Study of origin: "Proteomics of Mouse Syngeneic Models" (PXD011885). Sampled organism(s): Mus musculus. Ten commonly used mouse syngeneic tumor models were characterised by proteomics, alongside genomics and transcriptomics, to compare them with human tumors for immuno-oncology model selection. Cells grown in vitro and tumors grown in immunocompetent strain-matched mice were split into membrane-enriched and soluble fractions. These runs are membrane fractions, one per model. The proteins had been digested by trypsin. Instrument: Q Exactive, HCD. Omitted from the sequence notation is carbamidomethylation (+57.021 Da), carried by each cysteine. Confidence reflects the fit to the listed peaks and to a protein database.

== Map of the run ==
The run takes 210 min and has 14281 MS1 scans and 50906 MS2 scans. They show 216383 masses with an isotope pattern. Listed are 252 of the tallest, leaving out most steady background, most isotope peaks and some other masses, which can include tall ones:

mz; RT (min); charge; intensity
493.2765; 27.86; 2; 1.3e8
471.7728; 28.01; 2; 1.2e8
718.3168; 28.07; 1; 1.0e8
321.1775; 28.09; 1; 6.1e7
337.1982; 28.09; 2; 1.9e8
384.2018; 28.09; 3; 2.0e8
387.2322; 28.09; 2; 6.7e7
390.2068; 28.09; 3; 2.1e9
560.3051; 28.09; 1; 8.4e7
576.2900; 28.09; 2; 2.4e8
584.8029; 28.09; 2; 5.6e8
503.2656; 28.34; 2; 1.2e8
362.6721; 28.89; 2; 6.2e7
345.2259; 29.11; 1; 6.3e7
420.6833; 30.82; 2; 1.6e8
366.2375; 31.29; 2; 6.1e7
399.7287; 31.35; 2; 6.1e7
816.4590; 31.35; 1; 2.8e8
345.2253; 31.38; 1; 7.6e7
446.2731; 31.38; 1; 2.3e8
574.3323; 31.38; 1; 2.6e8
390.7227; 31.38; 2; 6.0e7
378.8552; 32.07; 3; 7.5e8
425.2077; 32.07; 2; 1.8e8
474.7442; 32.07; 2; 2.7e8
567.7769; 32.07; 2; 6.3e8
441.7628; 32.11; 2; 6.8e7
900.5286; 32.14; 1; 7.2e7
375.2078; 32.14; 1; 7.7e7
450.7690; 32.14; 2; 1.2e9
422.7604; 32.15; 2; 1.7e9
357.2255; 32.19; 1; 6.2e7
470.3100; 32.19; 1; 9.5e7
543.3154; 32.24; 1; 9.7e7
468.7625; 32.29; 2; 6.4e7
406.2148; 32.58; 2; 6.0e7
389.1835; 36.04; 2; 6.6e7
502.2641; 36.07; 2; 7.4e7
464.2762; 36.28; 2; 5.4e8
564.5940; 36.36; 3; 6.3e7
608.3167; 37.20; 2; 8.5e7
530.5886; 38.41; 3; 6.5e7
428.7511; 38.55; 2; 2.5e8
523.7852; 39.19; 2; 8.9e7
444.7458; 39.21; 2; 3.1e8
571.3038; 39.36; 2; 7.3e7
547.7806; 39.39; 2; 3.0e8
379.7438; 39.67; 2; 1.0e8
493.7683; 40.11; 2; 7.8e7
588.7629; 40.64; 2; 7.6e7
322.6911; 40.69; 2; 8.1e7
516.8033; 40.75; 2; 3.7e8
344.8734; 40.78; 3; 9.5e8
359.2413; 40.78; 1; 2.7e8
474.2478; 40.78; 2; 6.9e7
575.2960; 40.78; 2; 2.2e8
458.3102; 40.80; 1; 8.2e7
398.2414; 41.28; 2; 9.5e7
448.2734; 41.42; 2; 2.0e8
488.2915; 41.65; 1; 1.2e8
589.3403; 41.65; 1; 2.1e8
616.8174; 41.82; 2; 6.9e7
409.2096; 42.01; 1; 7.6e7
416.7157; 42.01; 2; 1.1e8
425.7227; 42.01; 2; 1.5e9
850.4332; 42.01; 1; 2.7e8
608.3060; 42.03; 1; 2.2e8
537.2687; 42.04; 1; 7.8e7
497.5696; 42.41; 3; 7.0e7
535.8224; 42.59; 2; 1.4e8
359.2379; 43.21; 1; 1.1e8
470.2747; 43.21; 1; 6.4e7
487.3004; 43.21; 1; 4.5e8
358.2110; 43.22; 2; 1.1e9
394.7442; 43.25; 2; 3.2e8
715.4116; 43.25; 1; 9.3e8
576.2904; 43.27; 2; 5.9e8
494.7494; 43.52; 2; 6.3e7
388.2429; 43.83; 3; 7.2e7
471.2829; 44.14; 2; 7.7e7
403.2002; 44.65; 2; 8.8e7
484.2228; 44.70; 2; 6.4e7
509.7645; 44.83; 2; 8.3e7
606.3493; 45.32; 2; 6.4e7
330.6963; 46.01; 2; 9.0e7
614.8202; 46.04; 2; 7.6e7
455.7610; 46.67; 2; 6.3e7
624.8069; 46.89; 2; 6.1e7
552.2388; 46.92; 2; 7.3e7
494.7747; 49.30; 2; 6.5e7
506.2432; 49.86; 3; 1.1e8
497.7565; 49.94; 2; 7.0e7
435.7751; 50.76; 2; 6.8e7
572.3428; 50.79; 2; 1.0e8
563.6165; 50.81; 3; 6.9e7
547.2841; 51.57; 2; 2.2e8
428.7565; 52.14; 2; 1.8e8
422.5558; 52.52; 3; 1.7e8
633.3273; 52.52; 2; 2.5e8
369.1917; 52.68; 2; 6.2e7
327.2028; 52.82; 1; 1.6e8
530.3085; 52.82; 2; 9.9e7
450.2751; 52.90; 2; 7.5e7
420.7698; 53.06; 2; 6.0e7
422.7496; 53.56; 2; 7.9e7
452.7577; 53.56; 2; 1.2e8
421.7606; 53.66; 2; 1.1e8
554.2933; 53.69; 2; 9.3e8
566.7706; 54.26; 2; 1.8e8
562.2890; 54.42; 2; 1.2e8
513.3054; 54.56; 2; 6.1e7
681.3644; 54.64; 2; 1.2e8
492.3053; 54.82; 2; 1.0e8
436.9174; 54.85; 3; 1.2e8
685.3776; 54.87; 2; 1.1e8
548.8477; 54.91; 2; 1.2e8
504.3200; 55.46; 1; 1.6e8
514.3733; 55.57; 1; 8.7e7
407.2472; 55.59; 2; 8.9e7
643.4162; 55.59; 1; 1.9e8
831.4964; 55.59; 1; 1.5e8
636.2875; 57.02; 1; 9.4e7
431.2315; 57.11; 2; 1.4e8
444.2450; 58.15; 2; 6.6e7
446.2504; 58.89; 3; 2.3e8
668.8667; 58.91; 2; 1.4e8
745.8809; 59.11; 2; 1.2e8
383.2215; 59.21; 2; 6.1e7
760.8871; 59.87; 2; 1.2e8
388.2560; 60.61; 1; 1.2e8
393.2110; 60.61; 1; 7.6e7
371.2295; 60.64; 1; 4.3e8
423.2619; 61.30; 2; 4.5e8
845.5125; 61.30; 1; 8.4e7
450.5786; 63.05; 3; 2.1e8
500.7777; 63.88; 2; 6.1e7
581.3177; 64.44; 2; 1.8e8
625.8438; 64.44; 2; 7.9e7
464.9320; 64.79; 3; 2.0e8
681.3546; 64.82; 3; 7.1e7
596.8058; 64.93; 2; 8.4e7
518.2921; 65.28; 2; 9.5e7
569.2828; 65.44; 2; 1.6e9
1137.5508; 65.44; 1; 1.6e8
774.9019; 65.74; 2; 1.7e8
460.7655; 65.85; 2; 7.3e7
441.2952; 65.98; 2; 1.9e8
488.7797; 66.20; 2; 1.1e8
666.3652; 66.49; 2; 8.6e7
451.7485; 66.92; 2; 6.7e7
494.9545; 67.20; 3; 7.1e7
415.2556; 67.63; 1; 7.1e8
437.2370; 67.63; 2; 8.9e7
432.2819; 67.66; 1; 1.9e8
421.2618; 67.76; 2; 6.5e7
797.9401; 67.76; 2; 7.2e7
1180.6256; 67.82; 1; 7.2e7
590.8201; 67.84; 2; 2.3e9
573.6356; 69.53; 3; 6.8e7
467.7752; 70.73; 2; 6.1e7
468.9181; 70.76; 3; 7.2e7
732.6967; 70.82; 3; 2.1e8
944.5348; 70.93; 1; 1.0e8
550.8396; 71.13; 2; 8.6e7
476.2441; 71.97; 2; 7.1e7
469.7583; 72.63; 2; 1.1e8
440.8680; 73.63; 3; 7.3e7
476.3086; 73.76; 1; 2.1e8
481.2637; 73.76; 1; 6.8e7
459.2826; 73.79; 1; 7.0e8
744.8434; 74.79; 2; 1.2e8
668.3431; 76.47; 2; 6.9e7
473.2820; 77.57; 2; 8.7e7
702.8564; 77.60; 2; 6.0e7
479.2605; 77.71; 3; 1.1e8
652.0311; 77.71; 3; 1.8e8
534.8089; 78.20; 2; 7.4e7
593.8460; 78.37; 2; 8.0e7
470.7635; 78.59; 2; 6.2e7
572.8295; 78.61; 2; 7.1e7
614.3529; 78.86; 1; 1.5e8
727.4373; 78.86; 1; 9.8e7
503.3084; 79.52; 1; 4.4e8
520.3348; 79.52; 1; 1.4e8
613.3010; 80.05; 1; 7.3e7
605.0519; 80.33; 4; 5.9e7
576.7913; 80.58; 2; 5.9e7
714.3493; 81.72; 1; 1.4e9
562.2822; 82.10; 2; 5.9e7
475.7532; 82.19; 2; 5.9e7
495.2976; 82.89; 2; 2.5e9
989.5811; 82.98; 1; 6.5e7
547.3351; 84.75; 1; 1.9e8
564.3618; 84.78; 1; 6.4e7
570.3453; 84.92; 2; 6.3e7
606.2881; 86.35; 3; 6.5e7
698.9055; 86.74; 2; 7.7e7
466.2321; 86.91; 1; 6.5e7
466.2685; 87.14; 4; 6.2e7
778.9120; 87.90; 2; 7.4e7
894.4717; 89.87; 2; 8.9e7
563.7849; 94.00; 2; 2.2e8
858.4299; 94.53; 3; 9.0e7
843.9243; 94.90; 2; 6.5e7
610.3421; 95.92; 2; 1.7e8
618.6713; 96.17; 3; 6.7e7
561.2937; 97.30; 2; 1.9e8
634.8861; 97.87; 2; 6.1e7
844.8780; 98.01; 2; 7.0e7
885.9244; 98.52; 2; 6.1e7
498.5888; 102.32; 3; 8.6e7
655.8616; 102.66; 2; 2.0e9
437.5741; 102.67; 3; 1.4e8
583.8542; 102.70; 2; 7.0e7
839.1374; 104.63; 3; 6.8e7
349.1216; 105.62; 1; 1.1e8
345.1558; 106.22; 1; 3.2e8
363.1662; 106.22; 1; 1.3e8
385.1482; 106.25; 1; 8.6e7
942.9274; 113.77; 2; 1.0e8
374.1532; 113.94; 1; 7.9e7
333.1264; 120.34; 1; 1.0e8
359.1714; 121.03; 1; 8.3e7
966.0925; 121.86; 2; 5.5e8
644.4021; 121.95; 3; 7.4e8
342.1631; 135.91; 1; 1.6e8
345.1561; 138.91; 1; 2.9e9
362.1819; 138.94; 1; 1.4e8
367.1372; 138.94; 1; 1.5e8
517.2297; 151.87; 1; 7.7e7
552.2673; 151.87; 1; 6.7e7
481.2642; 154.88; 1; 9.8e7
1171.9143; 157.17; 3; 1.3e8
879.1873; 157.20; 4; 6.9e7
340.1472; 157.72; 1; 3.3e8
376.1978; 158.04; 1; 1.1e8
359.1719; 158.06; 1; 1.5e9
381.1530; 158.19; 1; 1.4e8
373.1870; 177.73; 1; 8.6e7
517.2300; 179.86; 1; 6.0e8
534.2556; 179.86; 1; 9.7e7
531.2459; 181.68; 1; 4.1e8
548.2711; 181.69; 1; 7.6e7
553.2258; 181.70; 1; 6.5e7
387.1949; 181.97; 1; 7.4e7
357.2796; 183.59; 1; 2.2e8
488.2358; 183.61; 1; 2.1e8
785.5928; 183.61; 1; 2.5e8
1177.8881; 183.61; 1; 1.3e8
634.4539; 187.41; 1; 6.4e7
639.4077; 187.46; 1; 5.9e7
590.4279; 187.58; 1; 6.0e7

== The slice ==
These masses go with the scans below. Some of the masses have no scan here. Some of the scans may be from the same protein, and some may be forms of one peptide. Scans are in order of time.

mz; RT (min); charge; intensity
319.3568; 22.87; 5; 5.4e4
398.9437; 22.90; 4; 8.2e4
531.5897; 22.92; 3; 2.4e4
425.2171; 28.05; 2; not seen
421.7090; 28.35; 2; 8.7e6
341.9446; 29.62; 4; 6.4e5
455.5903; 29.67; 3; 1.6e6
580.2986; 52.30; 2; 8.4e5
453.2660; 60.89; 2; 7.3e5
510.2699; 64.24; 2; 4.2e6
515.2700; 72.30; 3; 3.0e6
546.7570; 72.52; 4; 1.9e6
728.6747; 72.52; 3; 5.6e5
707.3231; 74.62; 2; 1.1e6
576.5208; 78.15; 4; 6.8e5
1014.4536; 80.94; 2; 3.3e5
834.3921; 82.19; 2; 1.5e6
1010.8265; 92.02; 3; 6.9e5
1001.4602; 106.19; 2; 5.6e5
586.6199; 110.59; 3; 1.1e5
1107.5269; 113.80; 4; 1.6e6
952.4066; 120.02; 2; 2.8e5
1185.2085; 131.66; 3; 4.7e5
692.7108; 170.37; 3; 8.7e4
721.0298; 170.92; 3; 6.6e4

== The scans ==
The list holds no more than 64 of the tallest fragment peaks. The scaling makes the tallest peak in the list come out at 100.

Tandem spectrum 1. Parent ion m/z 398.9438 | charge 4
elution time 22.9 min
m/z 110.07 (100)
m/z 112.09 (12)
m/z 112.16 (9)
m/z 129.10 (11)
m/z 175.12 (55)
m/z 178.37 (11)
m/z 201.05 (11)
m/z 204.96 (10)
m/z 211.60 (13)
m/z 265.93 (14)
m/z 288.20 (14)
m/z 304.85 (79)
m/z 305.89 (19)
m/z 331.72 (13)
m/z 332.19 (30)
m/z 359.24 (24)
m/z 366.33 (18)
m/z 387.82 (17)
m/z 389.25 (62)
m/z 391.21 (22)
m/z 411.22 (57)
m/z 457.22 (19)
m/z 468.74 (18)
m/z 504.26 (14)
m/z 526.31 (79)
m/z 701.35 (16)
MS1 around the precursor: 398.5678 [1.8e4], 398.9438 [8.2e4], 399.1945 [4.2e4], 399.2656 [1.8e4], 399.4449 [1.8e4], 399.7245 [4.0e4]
Best match: GNREEADSAHHTLR
Posterior probability: 0.99
Alternative assignments: -
Source protein: Caspase recruitment domain-containing protein 11 (Card11, Q8CIS0)
Identified fragments: y1 at 175.12, y2 at 288.20, y3 at 389.25, y4 at 526.31, y5^2+ at 332.19, y7^2+ at 411.22, y8^2+ at 468.74, y9^2+ at 504.26, b4 at 457.22, imm H at 110.07, imm R-NH3 at 112.09

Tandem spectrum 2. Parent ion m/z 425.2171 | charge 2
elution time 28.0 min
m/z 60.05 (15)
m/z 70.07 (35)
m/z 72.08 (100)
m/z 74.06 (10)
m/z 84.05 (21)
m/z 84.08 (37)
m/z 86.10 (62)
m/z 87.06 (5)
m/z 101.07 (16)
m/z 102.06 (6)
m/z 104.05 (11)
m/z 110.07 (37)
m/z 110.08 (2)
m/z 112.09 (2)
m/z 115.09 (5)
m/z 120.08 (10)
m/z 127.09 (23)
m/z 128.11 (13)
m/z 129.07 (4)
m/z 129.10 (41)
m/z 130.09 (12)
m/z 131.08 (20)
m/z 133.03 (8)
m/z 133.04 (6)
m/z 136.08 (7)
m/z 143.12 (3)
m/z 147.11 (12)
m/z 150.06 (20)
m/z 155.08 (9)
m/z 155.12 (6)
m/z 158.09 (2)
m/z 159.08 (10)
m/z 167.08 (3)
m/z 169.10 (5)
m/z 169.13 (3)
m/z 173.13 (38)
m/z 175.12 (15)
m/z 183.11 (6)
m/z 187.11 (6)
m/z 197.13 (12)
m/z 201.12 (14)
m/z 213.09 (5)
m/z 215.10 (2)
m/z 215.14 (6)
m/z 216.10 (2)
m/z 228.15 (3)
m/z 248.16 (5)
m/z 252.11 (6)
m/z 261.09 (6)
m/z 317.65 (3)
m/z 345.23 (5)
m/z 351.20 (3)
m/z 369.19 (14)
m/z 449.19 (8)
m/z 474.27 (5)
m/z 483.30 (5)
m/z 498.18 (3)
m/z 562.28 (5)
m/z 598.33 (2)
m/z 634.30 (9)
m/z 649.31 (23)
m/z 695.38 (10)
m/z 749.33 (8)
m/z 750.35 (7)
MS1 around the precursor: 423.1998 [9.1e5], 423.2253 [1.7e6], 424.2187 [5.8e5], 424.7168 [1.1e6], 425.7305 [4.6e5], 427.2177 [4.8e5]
Best match: VTSLCNR
Posterior probability: 0.98
Alternative assignments: -
Source protein: Nuclear pore complex protein Nup98-Nup96 (Nup98, Q6PFD9)
Identified fragments: y1 at 175.12, y3 at 449.19, y4 at 562.28, y5 at 649.31, y6 at 750.35, b2 at 201.12, y1-NH3 at 158.09, b2-H2O at 183.11, a2 at 173.13, imm S at 60.05, imm V at 72.08, imm T at 74.06, imm L/I at 86.10, imm N at 87.06, imm R-NH3 at 112.09, imm C(cam) at 133.04

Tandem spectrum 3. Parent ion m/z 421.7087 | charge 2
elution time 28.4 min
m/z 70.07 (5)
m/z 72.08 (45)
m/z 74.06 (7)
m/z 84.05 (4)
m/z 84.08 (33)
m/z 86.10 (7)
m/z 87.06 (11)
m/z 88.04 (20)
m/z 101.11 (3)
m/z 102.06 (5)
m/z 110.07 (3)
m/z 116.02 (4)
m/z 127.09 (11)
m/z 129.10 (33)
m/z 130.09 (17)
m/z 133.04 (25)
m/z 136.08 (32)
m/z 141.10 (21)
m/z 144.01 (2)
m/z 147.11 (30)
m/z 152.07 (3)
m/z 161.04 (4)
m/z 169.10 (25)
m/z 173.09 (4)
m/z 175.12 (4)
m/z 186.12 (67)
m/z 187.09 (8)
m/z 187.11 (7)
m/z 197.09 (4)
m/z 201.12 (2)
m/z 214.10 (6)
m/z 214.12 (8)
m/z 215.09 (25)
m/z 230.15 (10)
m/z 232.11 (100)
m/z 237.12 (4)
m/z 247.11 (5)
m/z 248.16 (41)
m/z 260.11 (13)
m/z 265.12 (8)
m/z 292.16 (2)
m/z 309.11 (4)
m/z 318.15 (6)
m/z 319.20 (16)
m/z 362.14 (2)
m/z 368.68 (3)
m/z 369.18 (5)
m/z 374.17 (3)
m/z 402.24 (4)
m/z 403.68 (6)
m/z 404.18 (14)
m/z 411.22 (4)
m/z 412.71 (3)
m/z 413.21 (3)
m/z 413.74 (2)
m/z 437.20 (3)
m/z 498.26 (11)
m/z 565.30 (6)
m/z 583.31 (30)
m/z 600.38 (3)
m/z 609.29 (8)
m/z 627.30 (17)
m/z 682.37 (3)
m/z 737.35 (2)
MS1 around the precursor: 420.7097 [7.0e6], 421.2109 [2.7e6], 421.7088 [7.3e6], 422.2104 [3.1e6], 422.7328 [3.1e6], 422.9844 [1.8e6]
Best match: CVYTATK
Posterior probability: 0.98
Alternative assignments: -
Source protein: Embigin (Emb, P21995)
Identified fragments: y1 at 147.11, y2 at 248.16, y3 at 319.20, y5 at 583.31, y5^2+ at 292.16, y6 at 682.37, b2 at 260.11, y1-H2O at 129.10, y1-NH3 at 130.09, y2-H2O at 230.15, y4-H2O at 402.24, y5-H2O at 565.30, a1 at 133.04, a2 at 232.11, int(TA) at 173.09, int(YT-CO) at 237.12, int(YT-H2O) at 247.11, int(YT) at 265.12, int(YTAT) at 437.20, imm V at 72.08, imm T at 74.06, imm K-NH3 at 84.08, imm K at 101.11, imm Y at 136.08

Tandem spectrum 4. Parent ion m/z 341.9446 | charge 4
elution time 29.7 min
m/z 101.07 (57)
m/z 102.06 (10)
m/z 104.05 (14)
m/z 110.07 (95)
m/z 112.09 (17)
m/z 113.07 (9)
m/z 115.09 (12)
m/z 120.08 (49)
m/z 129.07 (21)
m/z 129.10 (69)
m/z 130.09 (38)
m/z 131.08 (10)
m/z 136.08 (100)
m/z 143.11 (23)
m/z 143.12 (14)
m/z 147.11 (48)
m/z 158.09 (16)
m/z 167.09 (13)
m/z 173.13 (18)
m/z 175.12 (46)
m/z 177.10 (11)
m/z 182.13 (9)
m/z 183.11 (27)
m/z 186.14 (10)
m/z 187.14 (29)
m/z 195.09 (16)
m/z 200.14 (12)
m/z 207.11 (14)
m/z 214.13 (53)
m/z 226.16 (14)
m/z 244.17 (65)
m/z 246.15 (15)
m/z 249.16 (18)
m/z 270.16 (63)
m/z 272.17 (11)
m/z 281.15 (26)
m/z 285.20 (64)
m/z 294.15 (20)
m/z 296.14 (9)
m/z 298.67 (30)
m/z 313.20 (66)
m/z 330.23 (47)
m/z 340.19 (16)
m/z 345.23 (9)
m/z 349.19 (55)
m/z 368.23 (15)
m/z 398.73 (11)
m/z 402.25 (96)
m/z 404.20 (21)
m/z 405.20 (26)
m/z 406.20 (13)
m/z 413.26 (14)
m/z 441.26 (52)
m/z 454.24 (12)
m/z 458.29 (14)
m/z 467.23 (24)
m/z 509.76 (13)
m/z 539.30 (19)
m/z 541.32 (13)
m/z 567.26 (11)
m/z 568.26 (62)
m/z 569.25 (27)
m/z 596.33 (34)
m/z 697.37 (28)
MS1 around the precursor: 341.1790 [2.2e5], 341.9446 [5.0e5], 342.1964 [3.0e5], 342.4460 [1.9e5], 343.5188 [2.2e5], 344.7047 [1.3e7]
Best match: RGVQQVTGHGGLR
Posterior probability: 0.99
Alternative assignments: -
Source protein: NADH dehydrogenase [ubiquinone] 1 alpha subcomplex subunit 12 (Ndufa12, Q7TMF3)
Identified fragments: y1 at 175.12, y3 at 345.23, y4 at 402.25, y5 at 539.30, y5^2+ at 270.16, y6 at 596.33, y6^2+ at 298.67, y7 at 697.37, y7^2+ at 349.19, y8^2+ at 398.73, b2 at 214.13, b3 at 313.20, b4 at 441.26, y1-NH3 at 158.09, y7-H2O^2+ at 340.19, y9-NH3^2+ at 454.24, a2 at 186.14, a3 at 285.20, a4 at 413.26, int(GH-CO) at 167.09, int(GH) at 195.09, int(TGH) at 296.14, imm Q at 101.07, imm H at 110.07, imm R-NH3 at 112.09

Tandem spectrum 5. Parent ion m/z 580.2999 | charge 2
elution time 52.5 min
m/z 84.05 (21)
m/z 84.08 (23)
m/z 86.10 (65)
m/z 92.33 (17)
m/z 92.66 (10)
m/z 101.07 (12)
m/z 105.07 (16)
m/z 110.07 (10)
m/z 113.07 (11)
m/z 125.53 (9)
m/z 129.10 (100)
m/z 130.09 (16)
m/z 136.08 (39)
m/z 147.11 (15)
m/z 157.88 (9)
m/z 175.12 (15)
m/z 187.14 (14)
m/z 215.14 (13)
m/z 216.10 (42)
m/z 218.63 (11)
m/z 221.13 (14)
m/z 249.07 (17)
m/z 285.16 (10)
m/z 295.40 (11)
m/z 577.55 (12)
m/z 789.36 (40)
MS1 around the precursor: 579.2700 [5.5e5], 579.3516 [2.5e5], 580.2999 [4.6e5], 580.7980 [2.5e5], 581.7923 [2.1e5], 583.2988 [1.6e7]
Best match: not identified

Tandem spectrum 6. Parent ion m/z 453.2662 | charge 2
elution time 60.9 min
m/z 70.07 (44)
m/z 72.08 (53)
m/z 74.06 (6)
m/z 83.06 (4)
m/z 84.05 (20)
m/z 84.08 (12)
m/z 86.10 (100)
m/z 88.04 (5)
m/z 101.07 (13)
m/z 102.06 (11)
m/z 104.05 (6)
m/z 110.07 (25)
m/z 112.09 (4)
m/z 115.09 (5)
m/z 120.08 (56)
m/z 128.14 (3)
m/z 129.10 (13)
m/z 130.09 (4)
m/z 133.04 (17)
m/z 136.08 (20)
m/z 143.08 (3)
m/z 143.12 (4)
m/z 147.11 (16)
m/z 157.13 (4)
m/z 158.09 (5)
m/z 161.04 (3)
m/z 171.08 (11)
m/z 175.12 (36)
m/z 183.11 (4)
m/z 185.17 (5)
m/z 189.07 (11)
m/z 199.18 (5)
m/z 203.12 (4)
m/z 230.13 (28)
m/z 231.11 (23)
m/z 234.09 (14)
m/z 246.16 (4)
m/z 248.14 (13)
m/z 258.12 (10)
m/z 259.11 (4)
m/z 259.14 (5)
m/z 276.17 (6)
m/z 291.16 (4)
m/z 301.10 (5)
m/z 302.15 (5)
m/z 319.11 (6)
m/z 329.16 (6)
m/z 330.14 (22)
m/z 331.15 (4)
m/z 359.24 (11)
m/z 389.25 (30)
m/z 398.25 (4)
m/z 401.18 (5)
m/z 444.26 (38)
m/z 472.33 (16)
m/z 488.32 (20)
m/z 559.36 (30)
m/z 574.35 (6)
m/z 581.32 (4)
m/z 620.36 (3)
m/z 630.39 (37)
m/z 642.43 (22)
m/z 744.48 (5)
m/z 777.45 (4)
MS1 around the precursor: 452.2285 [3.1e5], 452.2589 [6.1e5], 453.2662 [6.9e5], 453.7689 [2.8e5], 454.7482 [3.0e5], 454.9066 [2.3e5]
Best match: QFAAVLTR
Posterior probability: 0.99
Alternative assignments: -
Source protein: Importin-4 (Ipo4, Q8VI75)
Identified fragments: y1 at 175.12, y2 at 276.17, y3 at 389.25, y4 at 488.32, y5 at 559.36, y6 at 630.39, y7 at 777.45, y1-NH3 at 158.09, y2-NH3 at 259.14, b2-H2O at 258.12, b2-NH3 at 259.11, b3-H2O at 329.16, b3-NH3 at 330.14, b4-NH3 at 401.18, a1 at 101.07, a2 at 248.14, p-H2O^2+ at 444.26, int(AA-CO) at 115.09, int(AA) at 143.08, imm V at 72.08, imm T at 74.06, imm Q-NH3 at 84.05, imm L/I at 86.10, imm R-NH3 at 112.09, imm F at 120.08

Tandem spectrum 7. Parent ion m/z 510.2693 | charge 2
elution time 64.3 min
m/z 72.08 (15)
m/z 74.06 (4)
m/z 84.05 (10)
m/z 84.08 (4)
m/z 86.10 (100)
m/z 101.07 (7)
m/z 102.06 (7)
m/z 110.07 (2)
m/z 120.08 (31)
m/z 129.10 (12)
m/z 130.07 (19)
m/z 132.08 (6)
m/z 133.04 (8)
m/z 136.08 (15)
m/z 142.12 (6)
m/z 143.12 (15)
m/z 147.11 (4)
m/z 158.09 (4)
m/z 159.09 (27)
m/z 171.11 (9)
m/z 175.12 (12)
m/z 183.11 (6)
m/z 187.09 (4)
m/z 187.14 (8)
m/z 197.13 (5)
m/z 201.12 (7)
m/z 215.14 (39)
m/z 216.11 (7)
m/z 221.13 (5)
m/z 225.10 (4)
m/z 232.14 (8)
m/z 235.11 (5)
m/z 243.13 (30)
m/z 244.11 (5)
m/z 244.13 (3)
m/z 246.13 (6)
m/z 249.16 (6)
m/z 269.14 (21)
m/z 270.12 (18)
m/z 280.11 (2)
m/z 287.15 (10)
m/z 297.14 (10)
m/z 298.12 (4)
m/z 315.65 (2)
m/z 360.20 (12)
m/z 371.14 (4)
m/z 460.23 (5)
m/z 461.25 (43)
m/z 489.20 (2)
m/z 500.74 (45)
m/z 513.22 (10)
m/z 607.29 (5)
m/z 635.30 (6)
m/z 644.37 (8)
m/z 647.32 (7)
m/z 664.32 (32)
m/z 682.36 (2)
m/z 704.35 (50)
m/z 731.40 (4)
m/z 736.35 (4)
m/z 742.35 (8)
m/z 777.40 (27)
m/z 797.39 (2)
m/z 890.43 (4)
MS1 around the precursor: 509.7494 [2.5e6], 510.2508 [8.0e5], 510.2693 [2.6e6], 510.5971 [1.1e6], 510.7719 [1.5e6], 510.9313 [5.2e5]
Best match: LEIGFNGNR
Posterior probability: 0.99
Alternative assignments: -
Source protein: Transmembrane 9 superfamily member 3 (Tm9sf3, Q9ET30)
Identified fragments: y1 at 175.12, y4 at 460.23, y5 at 607.29, y6 at 664.32, y7 at 777.40, b2 at 243.13, y1-NH3 at 158.09, a2 at 215.14, imm E-H2O at 84.05, imm L/I at 86.10, imm E at 102.06, imm F at 120.08
Probable second peptide in the scan: QWGWTQGR [z=2] - y2 at 232.14, y3 at 360.20, y4 at 461.25, y5 at 647.32, y6 at 704.35, y7 at 890.43

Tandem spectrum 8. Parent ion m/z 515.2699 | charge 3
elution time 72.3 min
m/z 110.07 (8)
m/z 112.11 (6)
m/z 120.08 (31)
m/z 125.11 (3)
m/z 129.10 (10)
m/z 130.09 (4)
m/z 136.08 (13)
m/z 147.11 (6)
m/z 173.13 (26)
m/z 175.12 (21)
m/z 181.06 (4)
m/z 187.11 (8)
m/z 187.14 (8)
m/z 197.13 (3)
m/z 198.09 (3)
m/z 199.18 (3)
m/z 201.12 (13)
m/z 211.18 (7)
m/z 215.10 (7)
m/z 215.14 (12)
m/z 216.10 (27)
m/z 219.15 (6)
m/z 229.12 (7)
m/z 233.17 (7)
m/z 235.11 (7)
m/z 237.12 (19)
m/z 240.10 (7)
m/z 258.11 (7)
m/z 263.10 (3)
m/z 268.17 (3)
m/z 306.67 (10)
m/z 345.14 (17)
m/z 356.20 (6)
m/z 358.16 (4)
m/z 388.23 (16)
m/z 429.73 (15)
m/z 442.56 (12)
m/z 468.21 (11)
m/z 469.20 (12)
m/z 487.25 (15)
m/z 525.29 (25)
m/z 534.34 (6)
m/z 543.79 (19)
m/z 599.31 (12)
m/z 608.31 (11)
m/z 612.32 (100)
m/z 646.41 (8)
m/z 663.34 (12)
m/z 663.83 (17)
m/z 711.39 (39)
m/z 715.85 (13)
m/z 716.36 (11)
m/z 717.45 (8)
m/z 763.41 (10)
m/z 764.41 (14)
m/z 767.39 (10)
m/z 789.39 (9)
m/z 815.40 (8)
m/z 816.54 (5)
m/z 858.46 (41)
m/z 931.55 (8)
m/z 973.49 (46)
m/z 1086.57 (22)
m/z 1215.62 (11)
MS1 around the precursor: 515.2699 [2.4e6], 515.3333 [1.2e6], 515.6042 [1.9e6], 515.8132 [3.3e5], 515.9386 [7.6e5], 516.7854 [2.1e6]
Best match: LSQELDFVSHNVR
Posterior probability: 0.99
Alternative assignments: -
Source protein: Nucleobindin-1 (Nucb1, Q02819)
Identified fragments: y1 at 175.12, y3 at 388.23, y4 at 525.29, y5 at 612.32, y5^2+ at 306.67, y6 at 711.39, y6^2+ at 356.20, y7 at 858.46, y7^2+ at 429.73, y8 at 973.49, y8^2+ at 487.25, y9 at 1086.57, y9^2+ at 543.79, y10 at 1215.62, y10^2+ at 608.31, y12^2+ at 715.85, b2 at 201.12, y10-H2O^2+ at 599.31, y11-H2O^2+ at 663.34, y11-NH3^2+ at 663.83, b7-H2O at 815.40, a2 at 173.13, int(VS) at 187.11, int(SQ-H2O) at 198.09, int(SQ) at 216.10, int(LD) at 229.12, int(DF-CO) at 235.11, int(QE-H2O) at 240.10, int(QE) at 258.11, int(DF) at 263.10, int(SQE) at 345.14, int(ELD) at 358.16, imm H at 110.07, imm F at 120.08

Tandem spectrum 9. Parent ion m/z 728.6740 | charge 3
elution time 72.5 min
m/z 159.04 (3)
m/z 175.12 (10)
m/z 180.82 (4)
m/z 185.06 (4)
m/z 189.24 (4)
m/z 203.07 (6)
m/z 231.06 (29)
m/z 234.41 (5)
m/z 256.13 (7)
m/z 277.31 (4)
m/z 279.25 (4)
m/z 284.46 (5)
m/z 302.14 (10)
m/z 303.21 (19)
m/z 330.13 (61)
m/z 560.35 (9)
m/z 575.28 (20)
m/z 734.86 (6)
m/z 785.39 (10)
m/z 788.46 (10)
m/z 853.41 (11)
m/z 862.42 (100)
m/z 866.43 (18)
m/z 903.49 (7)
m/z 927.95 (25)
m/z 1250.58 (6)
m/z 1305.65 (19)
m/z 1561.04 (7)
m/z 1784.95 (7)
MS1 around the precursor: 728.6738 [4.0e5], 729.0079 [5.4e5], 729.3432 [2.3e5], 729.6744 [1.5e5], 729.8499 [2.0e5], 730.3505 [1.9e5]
Best match: DDVMPGTYCEIDLDKEKR
Posterior probability: 0.99
Alternative assignments: -
Source protein: Transmembrane 9 superfamily member 3 (Tm9sf3, Q9ET30)
Identified fragments: y1 at 175.12, y2 at 303.21, y4 at 560.35, y6 at 788.46, y7 at 903.49, y10 at 1305.65, y11^2+ at 734.86, y12^2+ at 785.39, y14^2+ at 862.42, y15^2+ at 927.95, b2 at 231.06, b3 at 330.13, y14-H2O^2+ at 853.41, a2 at 203.07, a3 at 302.14, int(PGT) at 256.13

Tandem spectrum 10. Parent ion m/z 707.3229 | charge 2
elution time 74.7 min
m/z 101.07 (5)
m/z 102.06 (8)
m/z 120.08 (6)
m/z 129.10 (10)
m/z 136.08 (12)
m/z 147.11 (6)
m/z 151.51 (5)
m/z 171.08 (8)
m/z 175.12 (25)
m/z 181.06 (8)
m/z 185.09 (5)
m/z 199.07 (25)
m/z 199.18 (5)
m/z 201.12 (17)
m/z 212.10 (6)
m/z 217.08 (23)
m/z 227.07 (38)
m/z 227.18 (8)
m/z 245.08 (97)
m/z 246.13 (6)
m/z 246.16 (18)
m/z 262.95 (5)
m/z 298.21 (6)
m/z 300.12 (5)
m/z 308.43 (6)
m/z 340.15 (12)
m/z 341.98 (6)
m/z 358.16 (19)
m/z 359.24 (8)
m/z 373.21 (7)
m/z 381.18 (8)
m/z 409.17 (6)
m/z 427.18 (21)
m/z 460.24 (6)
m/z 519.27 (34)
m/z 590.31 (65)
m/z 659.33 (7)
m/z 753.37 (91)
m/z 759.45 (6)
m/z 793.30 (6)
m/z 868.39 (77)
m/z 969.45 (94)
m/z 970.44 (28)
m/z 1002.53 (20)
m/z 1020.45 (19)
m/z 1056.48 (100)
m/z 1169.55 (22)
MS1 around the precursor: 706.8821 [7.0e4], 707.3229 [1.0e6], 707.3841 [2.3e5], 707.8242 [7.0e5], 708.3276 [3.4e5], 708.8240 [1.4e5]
Best match: EDLSTDYACIAR
Posterior probability: 0.99
Alternative assignments: -
Source protein: Leukocyte-specific transcript 1 protein (Lst1, O08843)
Identified fragments: y1 at 175.12, y2 at 246.16, y3 at 359.24, y4 at 519.27, y5 at 590.31, y6 at 753.37, y7 at 868.39, y8 at 969.45, y9 at 1056.48, b2 at 245.08, b3 at 358.16, b2-H2O at 227.07, b3-H2O at 340.15, b4-H2O at 427.18, a1 at 102.06, a2 at 217.08, int(LS) at 201.12, imm Y at 136.08

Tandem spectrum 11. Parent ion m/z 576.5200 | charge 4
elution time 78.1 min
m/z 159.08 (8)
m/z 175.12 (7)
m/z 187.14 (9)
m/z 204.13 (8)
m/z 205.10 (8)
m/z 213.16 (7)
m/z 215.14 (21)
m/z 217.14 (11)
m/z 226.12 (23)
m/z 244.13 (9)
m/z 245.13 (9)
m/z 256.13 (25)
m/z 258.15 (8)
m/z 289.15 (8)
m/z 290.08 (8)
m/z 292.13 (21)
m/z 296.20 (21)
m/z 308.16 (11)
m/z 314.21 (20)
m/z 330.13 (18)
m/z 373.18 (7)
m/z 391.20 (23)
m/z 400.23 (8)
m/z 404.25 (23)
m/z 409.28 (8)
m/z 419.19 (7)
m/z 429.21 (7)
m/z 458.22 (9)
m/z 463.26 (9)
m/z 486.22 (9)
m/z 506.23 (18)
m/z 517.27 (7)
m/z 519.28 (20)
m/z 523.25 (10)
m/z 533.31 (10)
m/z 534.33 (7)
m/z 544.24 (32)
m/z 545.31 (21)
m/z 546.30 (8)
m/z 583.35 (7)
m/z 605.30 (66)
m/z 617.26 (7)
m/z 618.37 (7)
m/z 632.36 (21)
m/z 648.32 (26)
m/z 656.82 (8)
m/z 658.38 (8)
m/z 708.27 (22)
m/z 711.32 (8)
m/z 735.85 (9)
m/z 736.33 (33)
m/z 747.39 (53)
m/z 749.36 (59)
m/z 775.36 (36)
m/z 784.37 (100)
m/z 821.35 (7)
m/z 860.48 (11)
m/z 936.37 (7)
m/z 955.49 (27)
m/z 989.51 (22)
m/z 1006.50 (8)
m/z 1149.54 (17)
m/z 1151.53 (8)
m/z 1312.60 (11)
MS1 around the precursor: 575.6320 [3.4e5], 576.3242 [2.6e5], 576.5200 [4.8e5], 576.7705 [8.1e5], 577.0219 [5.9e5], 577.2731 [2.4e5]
Best match: FKDDVMPGTYCEIDLDKEK
Posterior probability: 0.99
Alternative assignments: -
Source protein: Transmembrane 9 superfamily member 3 (Tm9sf3, Q9ET30)
Identified fragments: y3 at 404.25, y4 at 519.28, y5 at 632.36, y6 at 747.39, y7 at 860.48, y8 at 989.51, y9 at 1149.54, y10 at 1312.60, y10^2+ at 656.82, y12^2+ at 735.85, y13^2+ at 784.37, y13^3+ at 523.25, b3 at 391.20, b4 at 506.23, b5 at 605.30, b6 at 736.33, y2-H2O at 258.15, y13-H2O^2+ at 775.36, b3-H2O at 373.18, int(GT) at 159.08, int(KD) at 244.13, int(PGT) at 256.13, int(CE) at 290.08, int(DDV) at 330.13, int(PGTY) at 419.19, int(KDDV) at 458.22, int(PGTYCE) at 708.27

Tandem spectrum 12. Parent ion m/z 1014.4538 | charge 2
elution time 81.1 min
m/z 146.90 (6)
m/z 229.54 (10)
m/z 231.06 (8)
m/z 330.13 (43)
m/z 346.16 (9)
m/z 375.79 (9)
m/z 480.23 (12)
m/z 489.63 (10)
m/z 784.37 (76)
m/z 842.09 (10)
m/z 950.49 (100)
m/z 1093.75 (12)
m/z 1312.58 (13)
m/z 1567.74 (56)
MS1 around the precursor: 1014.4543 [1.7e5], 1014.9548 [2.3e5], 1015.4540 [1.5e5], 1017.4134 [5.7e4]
Compared with scan 9, this peptide measures about 156.11 Da lighter. Recurring here: scan 9's b2 and b3. Shifted by that mass, divided by the ion's charge: that scan's y14^2+ to 784.37 (y13^2+ here).
Best match: DDVMPGTYCEIDLDKEK
Posterior probability: 0.60
Alternative assignments: -
Source protein: Transmembrane 9 superfamily member 3 (Tm9sf3, Q9ET30), if the peptide is right
Identified fragments: y13 at 1567.74, y13^2+ at 784.37, b2 at 231.06, b3 at 330.13

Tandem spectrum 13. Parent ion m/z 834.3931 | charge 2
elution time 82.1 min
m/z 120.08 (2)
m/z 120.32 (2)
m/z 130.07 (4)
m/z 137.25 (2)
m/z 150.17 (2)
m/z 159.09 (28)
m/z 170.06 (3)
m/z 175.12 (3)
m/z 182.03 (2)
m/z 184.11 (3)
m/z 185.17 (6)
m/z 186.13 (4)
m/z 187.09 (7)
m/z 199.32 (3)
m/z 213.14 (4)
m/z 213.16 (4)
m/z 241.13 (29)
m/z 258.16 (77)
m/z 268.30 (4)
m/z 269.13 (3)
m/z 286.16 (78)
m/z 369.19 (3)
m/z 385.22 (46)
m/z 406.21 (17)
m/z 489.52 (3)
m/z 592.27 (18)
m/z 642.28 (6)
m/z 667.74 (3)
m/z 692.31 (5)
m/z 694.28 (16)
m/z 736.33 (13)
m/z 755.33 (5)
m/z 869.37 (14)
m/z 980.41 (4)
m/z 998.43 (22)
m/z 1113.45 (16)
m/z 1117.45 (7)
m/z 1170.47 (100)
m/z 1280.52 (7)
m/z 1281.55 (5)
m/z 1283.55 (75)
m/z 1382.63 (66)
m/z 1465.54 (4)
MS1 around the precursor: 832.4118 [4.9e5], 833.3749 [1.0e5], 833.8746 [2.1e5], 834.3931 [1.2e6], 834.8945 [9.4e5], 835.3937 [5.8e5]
Best match: WVVIGDENYGEGSSR
Posterior probability: 0.99
Alternative assignments: -
Source protein: Aconitate hydratase, mitochondrial (Aco2, Q99KI0)
Identified fragments: y1 at 175.12, y4 at 406.21, y6 at 592.27, y7 at 755.33, y8 at 869.37, y9 at 998.43, y10 at 1113.45, y11 at 1170.47, y12 at 1283.55, y12^2+ at 642.28, y13 at 1382.63, b2 at 286.16, b3 at 385.22, y9-H2O at 980.41, a2 at 258.16, int(VI-CO) at 185.17, int(VI) at 213.16, imm W at 159.09

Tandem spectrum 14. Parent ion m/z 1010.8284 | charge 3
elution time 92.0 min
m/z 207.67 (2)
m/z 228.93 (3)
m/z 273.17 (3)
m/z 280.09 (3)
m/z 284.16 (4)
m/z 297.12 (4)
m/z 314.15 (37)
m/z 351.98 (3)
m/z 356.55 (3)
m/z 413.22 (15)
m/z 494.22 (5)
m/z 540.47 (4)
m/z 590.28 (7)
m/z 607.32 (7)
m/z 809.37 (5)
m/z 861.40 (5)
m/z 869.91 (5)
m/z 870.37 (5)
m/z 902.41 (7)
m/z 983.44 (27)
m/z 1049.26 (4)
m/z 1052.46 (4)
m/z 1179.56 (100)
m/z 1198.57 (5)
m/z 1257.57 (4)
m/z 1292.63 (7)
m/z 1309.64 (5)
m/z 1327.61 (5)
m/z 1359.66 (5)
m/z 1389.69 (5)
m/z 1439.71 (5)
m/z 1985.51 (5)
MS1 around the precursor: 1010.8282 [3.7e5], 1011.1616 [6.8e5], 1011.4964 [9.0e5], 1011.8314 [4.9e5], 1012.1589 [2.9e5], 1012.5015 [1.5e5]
Best match: NAQVSGQEPHYASLQQLPVSSSDITDMK
Posterior probability: 0.90
Alternative assignments: -
Source protein: Leukocyte-specific transcript 1 protein (Lst1, O08843)
Identified fragments: y4 at 494.22, y5 at 607.32, y7 at 809.37, y9 at 983.44, y11 at 1179.56, y11^2+ at 590.28, y12 at 1292.63, y24^2+ at 1309.64, b3 at 314.15, b4 at 413.22, b16^2+ at 869.91, b3-NH3 at 297.12, b16-NH3^2+ at 861.40, int(PVS) at 284.16

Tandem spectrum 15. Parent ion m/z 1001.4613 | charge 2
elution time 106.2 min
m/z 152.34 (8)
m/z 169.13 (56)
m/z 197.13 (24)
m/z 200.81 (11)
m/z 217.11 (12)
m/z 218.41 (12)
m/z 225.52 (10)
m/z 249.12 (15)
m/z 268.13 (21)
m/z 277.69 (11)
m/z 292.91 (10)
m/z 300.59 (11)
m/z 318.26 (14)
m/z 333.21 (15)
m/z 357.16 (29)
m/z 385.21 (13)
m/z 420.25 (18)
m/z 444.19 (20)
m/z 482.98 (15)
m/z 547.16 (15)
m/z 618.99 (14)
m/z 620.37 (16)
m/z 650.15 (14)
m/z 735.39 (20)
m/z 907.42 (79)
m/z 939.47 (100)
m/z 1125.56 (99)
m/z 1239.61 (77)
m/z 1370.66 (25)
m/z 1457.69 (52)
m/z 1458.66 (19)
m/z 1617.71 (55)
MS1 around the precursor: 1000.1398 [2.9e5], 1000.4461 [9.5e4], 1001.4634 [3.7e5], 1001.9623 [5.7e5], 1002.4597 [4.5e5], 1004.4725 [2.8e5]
Best match: TSPVCSMNWGFDSISSVK
Posterior probability: 0.99
Alternative assignments: -
Source protein: DDB1- and CUL4-associated factor 13 (Dcaf13, Q6PAC3)
Identified fragments: y3 at 333.21, y4 at 420.25, y6 at 620.37, y7 at 735.39, y9 at 939.47, y10 at 1125.56, y11 at 1239.61, y12 at 1370.66, y13 at 1457.69, y14 at 1617.71, y16^2+ at 907.42, b4 at 385.21, b3-H2O at 268.13, int(PV-CO) at 169.13, int(PV) at 197.13, int(PVC) at 357.16, int(SPVC) at 444.19

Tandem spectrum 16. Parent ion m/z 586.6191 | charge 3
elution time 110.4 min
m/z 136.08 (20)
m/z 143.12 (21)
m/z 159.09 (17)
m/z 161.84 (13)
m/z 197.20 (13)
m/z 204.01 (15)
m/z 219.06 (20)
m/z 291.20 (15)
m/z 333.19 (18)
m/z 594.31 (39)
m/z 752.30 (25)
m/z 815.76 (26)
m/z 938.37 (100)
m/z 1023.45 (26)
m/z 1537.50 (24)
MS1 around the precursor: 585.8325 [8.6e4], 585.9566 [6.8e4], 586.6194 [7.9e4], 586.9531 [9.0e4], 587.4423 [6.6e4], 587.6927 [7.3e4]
Best match: DRDYMAEGLIFNWK
Posterior probability: 0.90
Alternative assignments: -
Source protein: Phosphatidylinositol-3,5-bisphosphate 3-phosphatase MTMR14 (Mtmr14, Q8VEL2)
Identified fragments: y2 at 333.19, y4 at 594.31, b6 at 752.30, b8 at 938.37, imm Y at 136.08, imm W at 159.09

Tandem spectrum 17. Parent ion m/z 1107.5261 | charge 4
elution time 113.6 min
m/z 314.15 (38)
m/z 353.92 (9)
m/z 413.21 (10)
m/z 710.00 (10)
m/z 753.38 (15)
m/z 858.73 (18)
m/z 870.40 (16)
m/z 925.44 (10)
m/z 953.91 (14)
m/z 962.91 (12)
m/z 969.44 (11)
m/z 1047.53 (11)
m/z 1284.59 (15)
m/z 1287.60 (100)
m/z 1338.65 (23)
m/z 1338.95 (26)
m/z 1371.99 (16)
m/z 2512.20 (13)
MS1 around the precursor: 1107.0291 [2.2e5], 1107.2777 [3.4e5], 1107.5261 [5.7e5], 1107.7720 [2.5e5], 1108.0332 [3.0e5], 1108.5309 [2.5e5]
Best match: NAQVSGQEPHYASLQQLPVSSSDITDMKEDLSTDYACIAR isolated at M+2
Posterior probability: 0.30
Alternative assignments: NAQVSGQ(+0.98)EPHYASLQQLPVSSSDITDMKEDLSTDYACIAR isolated at M+1 0.10; NAQVSGQEPHYASLQQ(+0.98)LPVSSSDITDMKEDLSTDYACIAR isolated at M+1 0.10; NAQVSGQEPHYASLQ(+0.98)QLPVSSSDITDMKEDLSTDYACIAR isolated at M+1 0.10
The extra dalton could be deamidation or an isotope peak.
Source protein: Leukocyte-specific transcript 1 protein (Lst1, O08843), if the peptide is right
Identified fragments for the first candidate: y6 at 753.38, y8 at 969.44, y11 at 1284.59, y23^2+ at 1287.60, y23^3+ at 858.73, b3 at 314.15, b4 at 413.21

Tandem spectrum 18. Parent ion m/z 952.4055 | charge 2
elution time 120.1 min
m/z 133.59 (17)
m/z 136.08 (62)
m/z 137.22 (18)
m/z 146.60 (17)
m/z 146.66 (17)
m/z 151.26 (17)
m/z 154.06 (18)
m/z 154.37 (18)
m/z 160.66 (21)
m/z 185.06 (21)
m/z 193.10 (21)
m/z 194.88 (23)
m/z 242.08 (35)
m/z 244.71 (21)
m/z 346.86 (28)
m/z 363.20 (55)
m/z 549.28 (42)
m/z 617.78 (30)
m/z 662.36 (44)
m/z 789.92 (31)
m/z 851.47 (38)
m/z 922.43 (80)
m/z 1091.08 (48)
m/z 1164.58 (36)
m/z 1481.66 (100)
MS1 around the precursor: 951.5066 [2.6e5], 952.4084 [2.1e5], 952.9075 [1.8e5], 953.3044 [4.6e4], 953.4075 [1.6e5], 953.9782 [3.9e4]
Best match: DSGYSDDEIMELWSTR
Posterior probability: 0.90
Alternative assignments: -
Source protein: Pogo transposable element with ZNF domain (Pogz, Q8BZH4)
Identified fragments: y3 at 363.20, y4 at 549.28, y5 at 662.36, y9 at 1164.58, y12 at 1481.66, b2-H2O at 185.06, b3-H2O at 242.08, imm Y at 136.08

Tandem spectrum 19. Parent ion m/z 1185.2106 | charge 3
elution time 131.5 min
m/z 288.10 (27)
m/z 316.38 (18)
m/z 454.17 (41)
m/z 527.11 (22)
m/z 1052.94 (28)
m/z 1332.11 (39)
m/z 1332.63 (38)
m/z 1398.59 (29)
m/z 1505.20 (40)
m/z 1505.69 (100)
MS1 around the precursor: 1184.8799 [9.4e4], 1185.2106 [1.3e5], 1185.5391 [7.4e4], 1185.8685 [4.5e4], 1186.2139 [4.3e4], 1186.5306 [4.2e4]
Best match: unidentified

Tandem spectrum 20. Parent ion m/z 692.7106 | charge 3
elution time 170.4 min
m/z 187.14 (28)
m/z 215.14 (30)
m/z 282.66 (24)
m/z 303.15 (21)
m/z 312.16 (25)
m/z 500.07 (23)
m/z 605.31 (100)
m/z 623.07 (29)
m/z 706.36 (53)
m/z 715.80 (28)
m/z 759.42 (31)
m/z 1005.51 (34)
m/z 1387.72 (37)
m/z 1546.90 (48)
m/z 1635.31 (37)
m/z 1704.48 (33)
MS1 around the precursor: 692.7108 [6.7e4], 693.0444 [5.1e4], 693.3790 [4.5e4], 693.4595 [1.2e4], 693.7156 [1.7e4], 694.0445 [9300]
Best match: LTPVDYLLGVADLTGELMR
Posterior probability: 0.60
Alternative assignments: -
Source protein: Translin-associated protein X (Tsnax, Q9QZE7), if the peptide is right
Identified fragments: y5 at 605.31, y5^2+ at 303.15, y6 at 706.36, y9 at 1005.51, b2 at 215.14, a2 at 187.14, int(PVD) at 312.16

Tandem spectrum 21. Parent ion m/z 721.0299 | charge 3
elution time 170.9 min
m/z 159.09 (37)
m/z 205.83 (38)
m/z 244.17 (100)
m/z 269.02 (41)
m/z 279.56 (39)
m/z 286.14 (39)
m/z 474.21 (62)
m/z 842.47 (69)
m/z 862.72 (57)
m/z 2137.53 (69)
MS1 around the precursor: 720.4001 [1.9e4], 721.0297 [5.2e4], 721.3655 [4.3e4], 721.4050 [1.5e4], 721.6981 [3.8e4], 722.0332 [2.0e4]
Best match: DAVALCELFNWLEQEVPK
Posterior probability: 0.60
Alternative assignments: -
Source protein: Xaa-Pro aminopeptidase 1 (Xpnpep1, Q6P1B1), if the peptide is right
Identified fragments: y2 at 244.17, y7 at 842.47, b3 at 286.14, imm W at 159.09

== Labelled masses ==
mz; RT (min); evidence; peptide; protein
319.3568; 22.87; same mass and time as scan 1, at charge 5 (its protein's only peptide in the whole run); GNREEADSAHHTLR; Card11 (rests on one peptide)
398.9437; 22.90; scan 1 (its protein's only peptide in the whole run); GNREEADSAHHTLR; Card11 (rests on one peptide)
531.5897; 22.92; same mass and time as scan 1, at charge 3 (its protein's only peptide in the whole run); GNREEADSAHHTLR; Card11 (rests on one peptide)
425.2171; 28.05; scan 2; VTSLCNR; Nup98
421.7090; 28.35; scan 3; CVYTATK; Emb
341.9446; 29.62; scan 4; RGVQQVTGHGGLR; Ndufa12
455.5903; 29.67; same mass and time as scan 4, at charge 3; RGVQQVTGHGGLR; Ndufa12
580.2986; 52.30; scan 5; unknown; -
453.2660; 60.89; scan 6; QFAAVLTR; Ipo4
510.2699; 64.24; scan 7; LEIGFNGNR; Tm9sf3
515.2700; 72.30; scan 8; LSQELDFVSHNVR; Nucb1
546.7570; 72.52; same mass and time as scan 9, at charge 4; DDVMPGTYCEIDLDKEKR; Tm9sf3
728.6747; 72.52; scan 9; DDVMPGTYCEIDLDKEKR; Tm9sf3
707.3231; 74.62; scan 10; EDLSTDYACIAR; Lst1
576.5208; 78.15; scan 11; FKDDVMPGTYCEIDLDKEK; Tm9sf3
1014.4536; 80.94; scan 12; DDVMPGTYCEIDLDKEK (uncertain); Tm9sf3, if the peptide is right
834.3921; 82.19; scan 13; WVVIGDENYGEGSSR; Aco2
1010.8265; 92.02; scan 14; NAQVSGQEPHYASLQQLPVSSSDITDMK; Lst1
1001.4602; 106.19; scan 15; TSPVCSMNWGFDSISSVK; Dcaf13
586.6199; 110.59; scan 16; DRDYMAEGLIFNWK; Mtmr14
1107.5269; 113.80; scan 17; NAQVSGQEPHYASLQQLPVSSSDITDMKEDLSTDYACIAR isolated at M+2 (only a guess); Lst1, if the peptide is right
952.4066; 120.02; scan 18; DSGYSDDEIMELWSTR; Pogz
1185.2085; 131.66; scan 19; unknown; -
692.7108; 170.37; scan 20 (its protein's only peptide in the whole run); LTPVDYLLGVADLTGELMR (uncertain); Tsnax, if the peptide is right (rests on one peptide)
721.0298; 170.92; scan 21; DAVALCELFNWLEQEVPK (uncertain); Xpnpep1, if the peptide is right

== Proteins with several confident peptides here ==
- Scans 7, 9 and 11: 3 peptides of Transmembrane 9 superfamily member 3 (Tm9sf3, Q9ET30). These scans cover residues 96-115 and 159-167 of its 587 residues. Scan 12 may belong here too.
- Scans 10 and 14: 2 peptides of Leukocyte-specific transcript 1 protein (Lst1, O08843). These scans cover residues 52-91 of its 95 residues. Scan 17 may belong here too.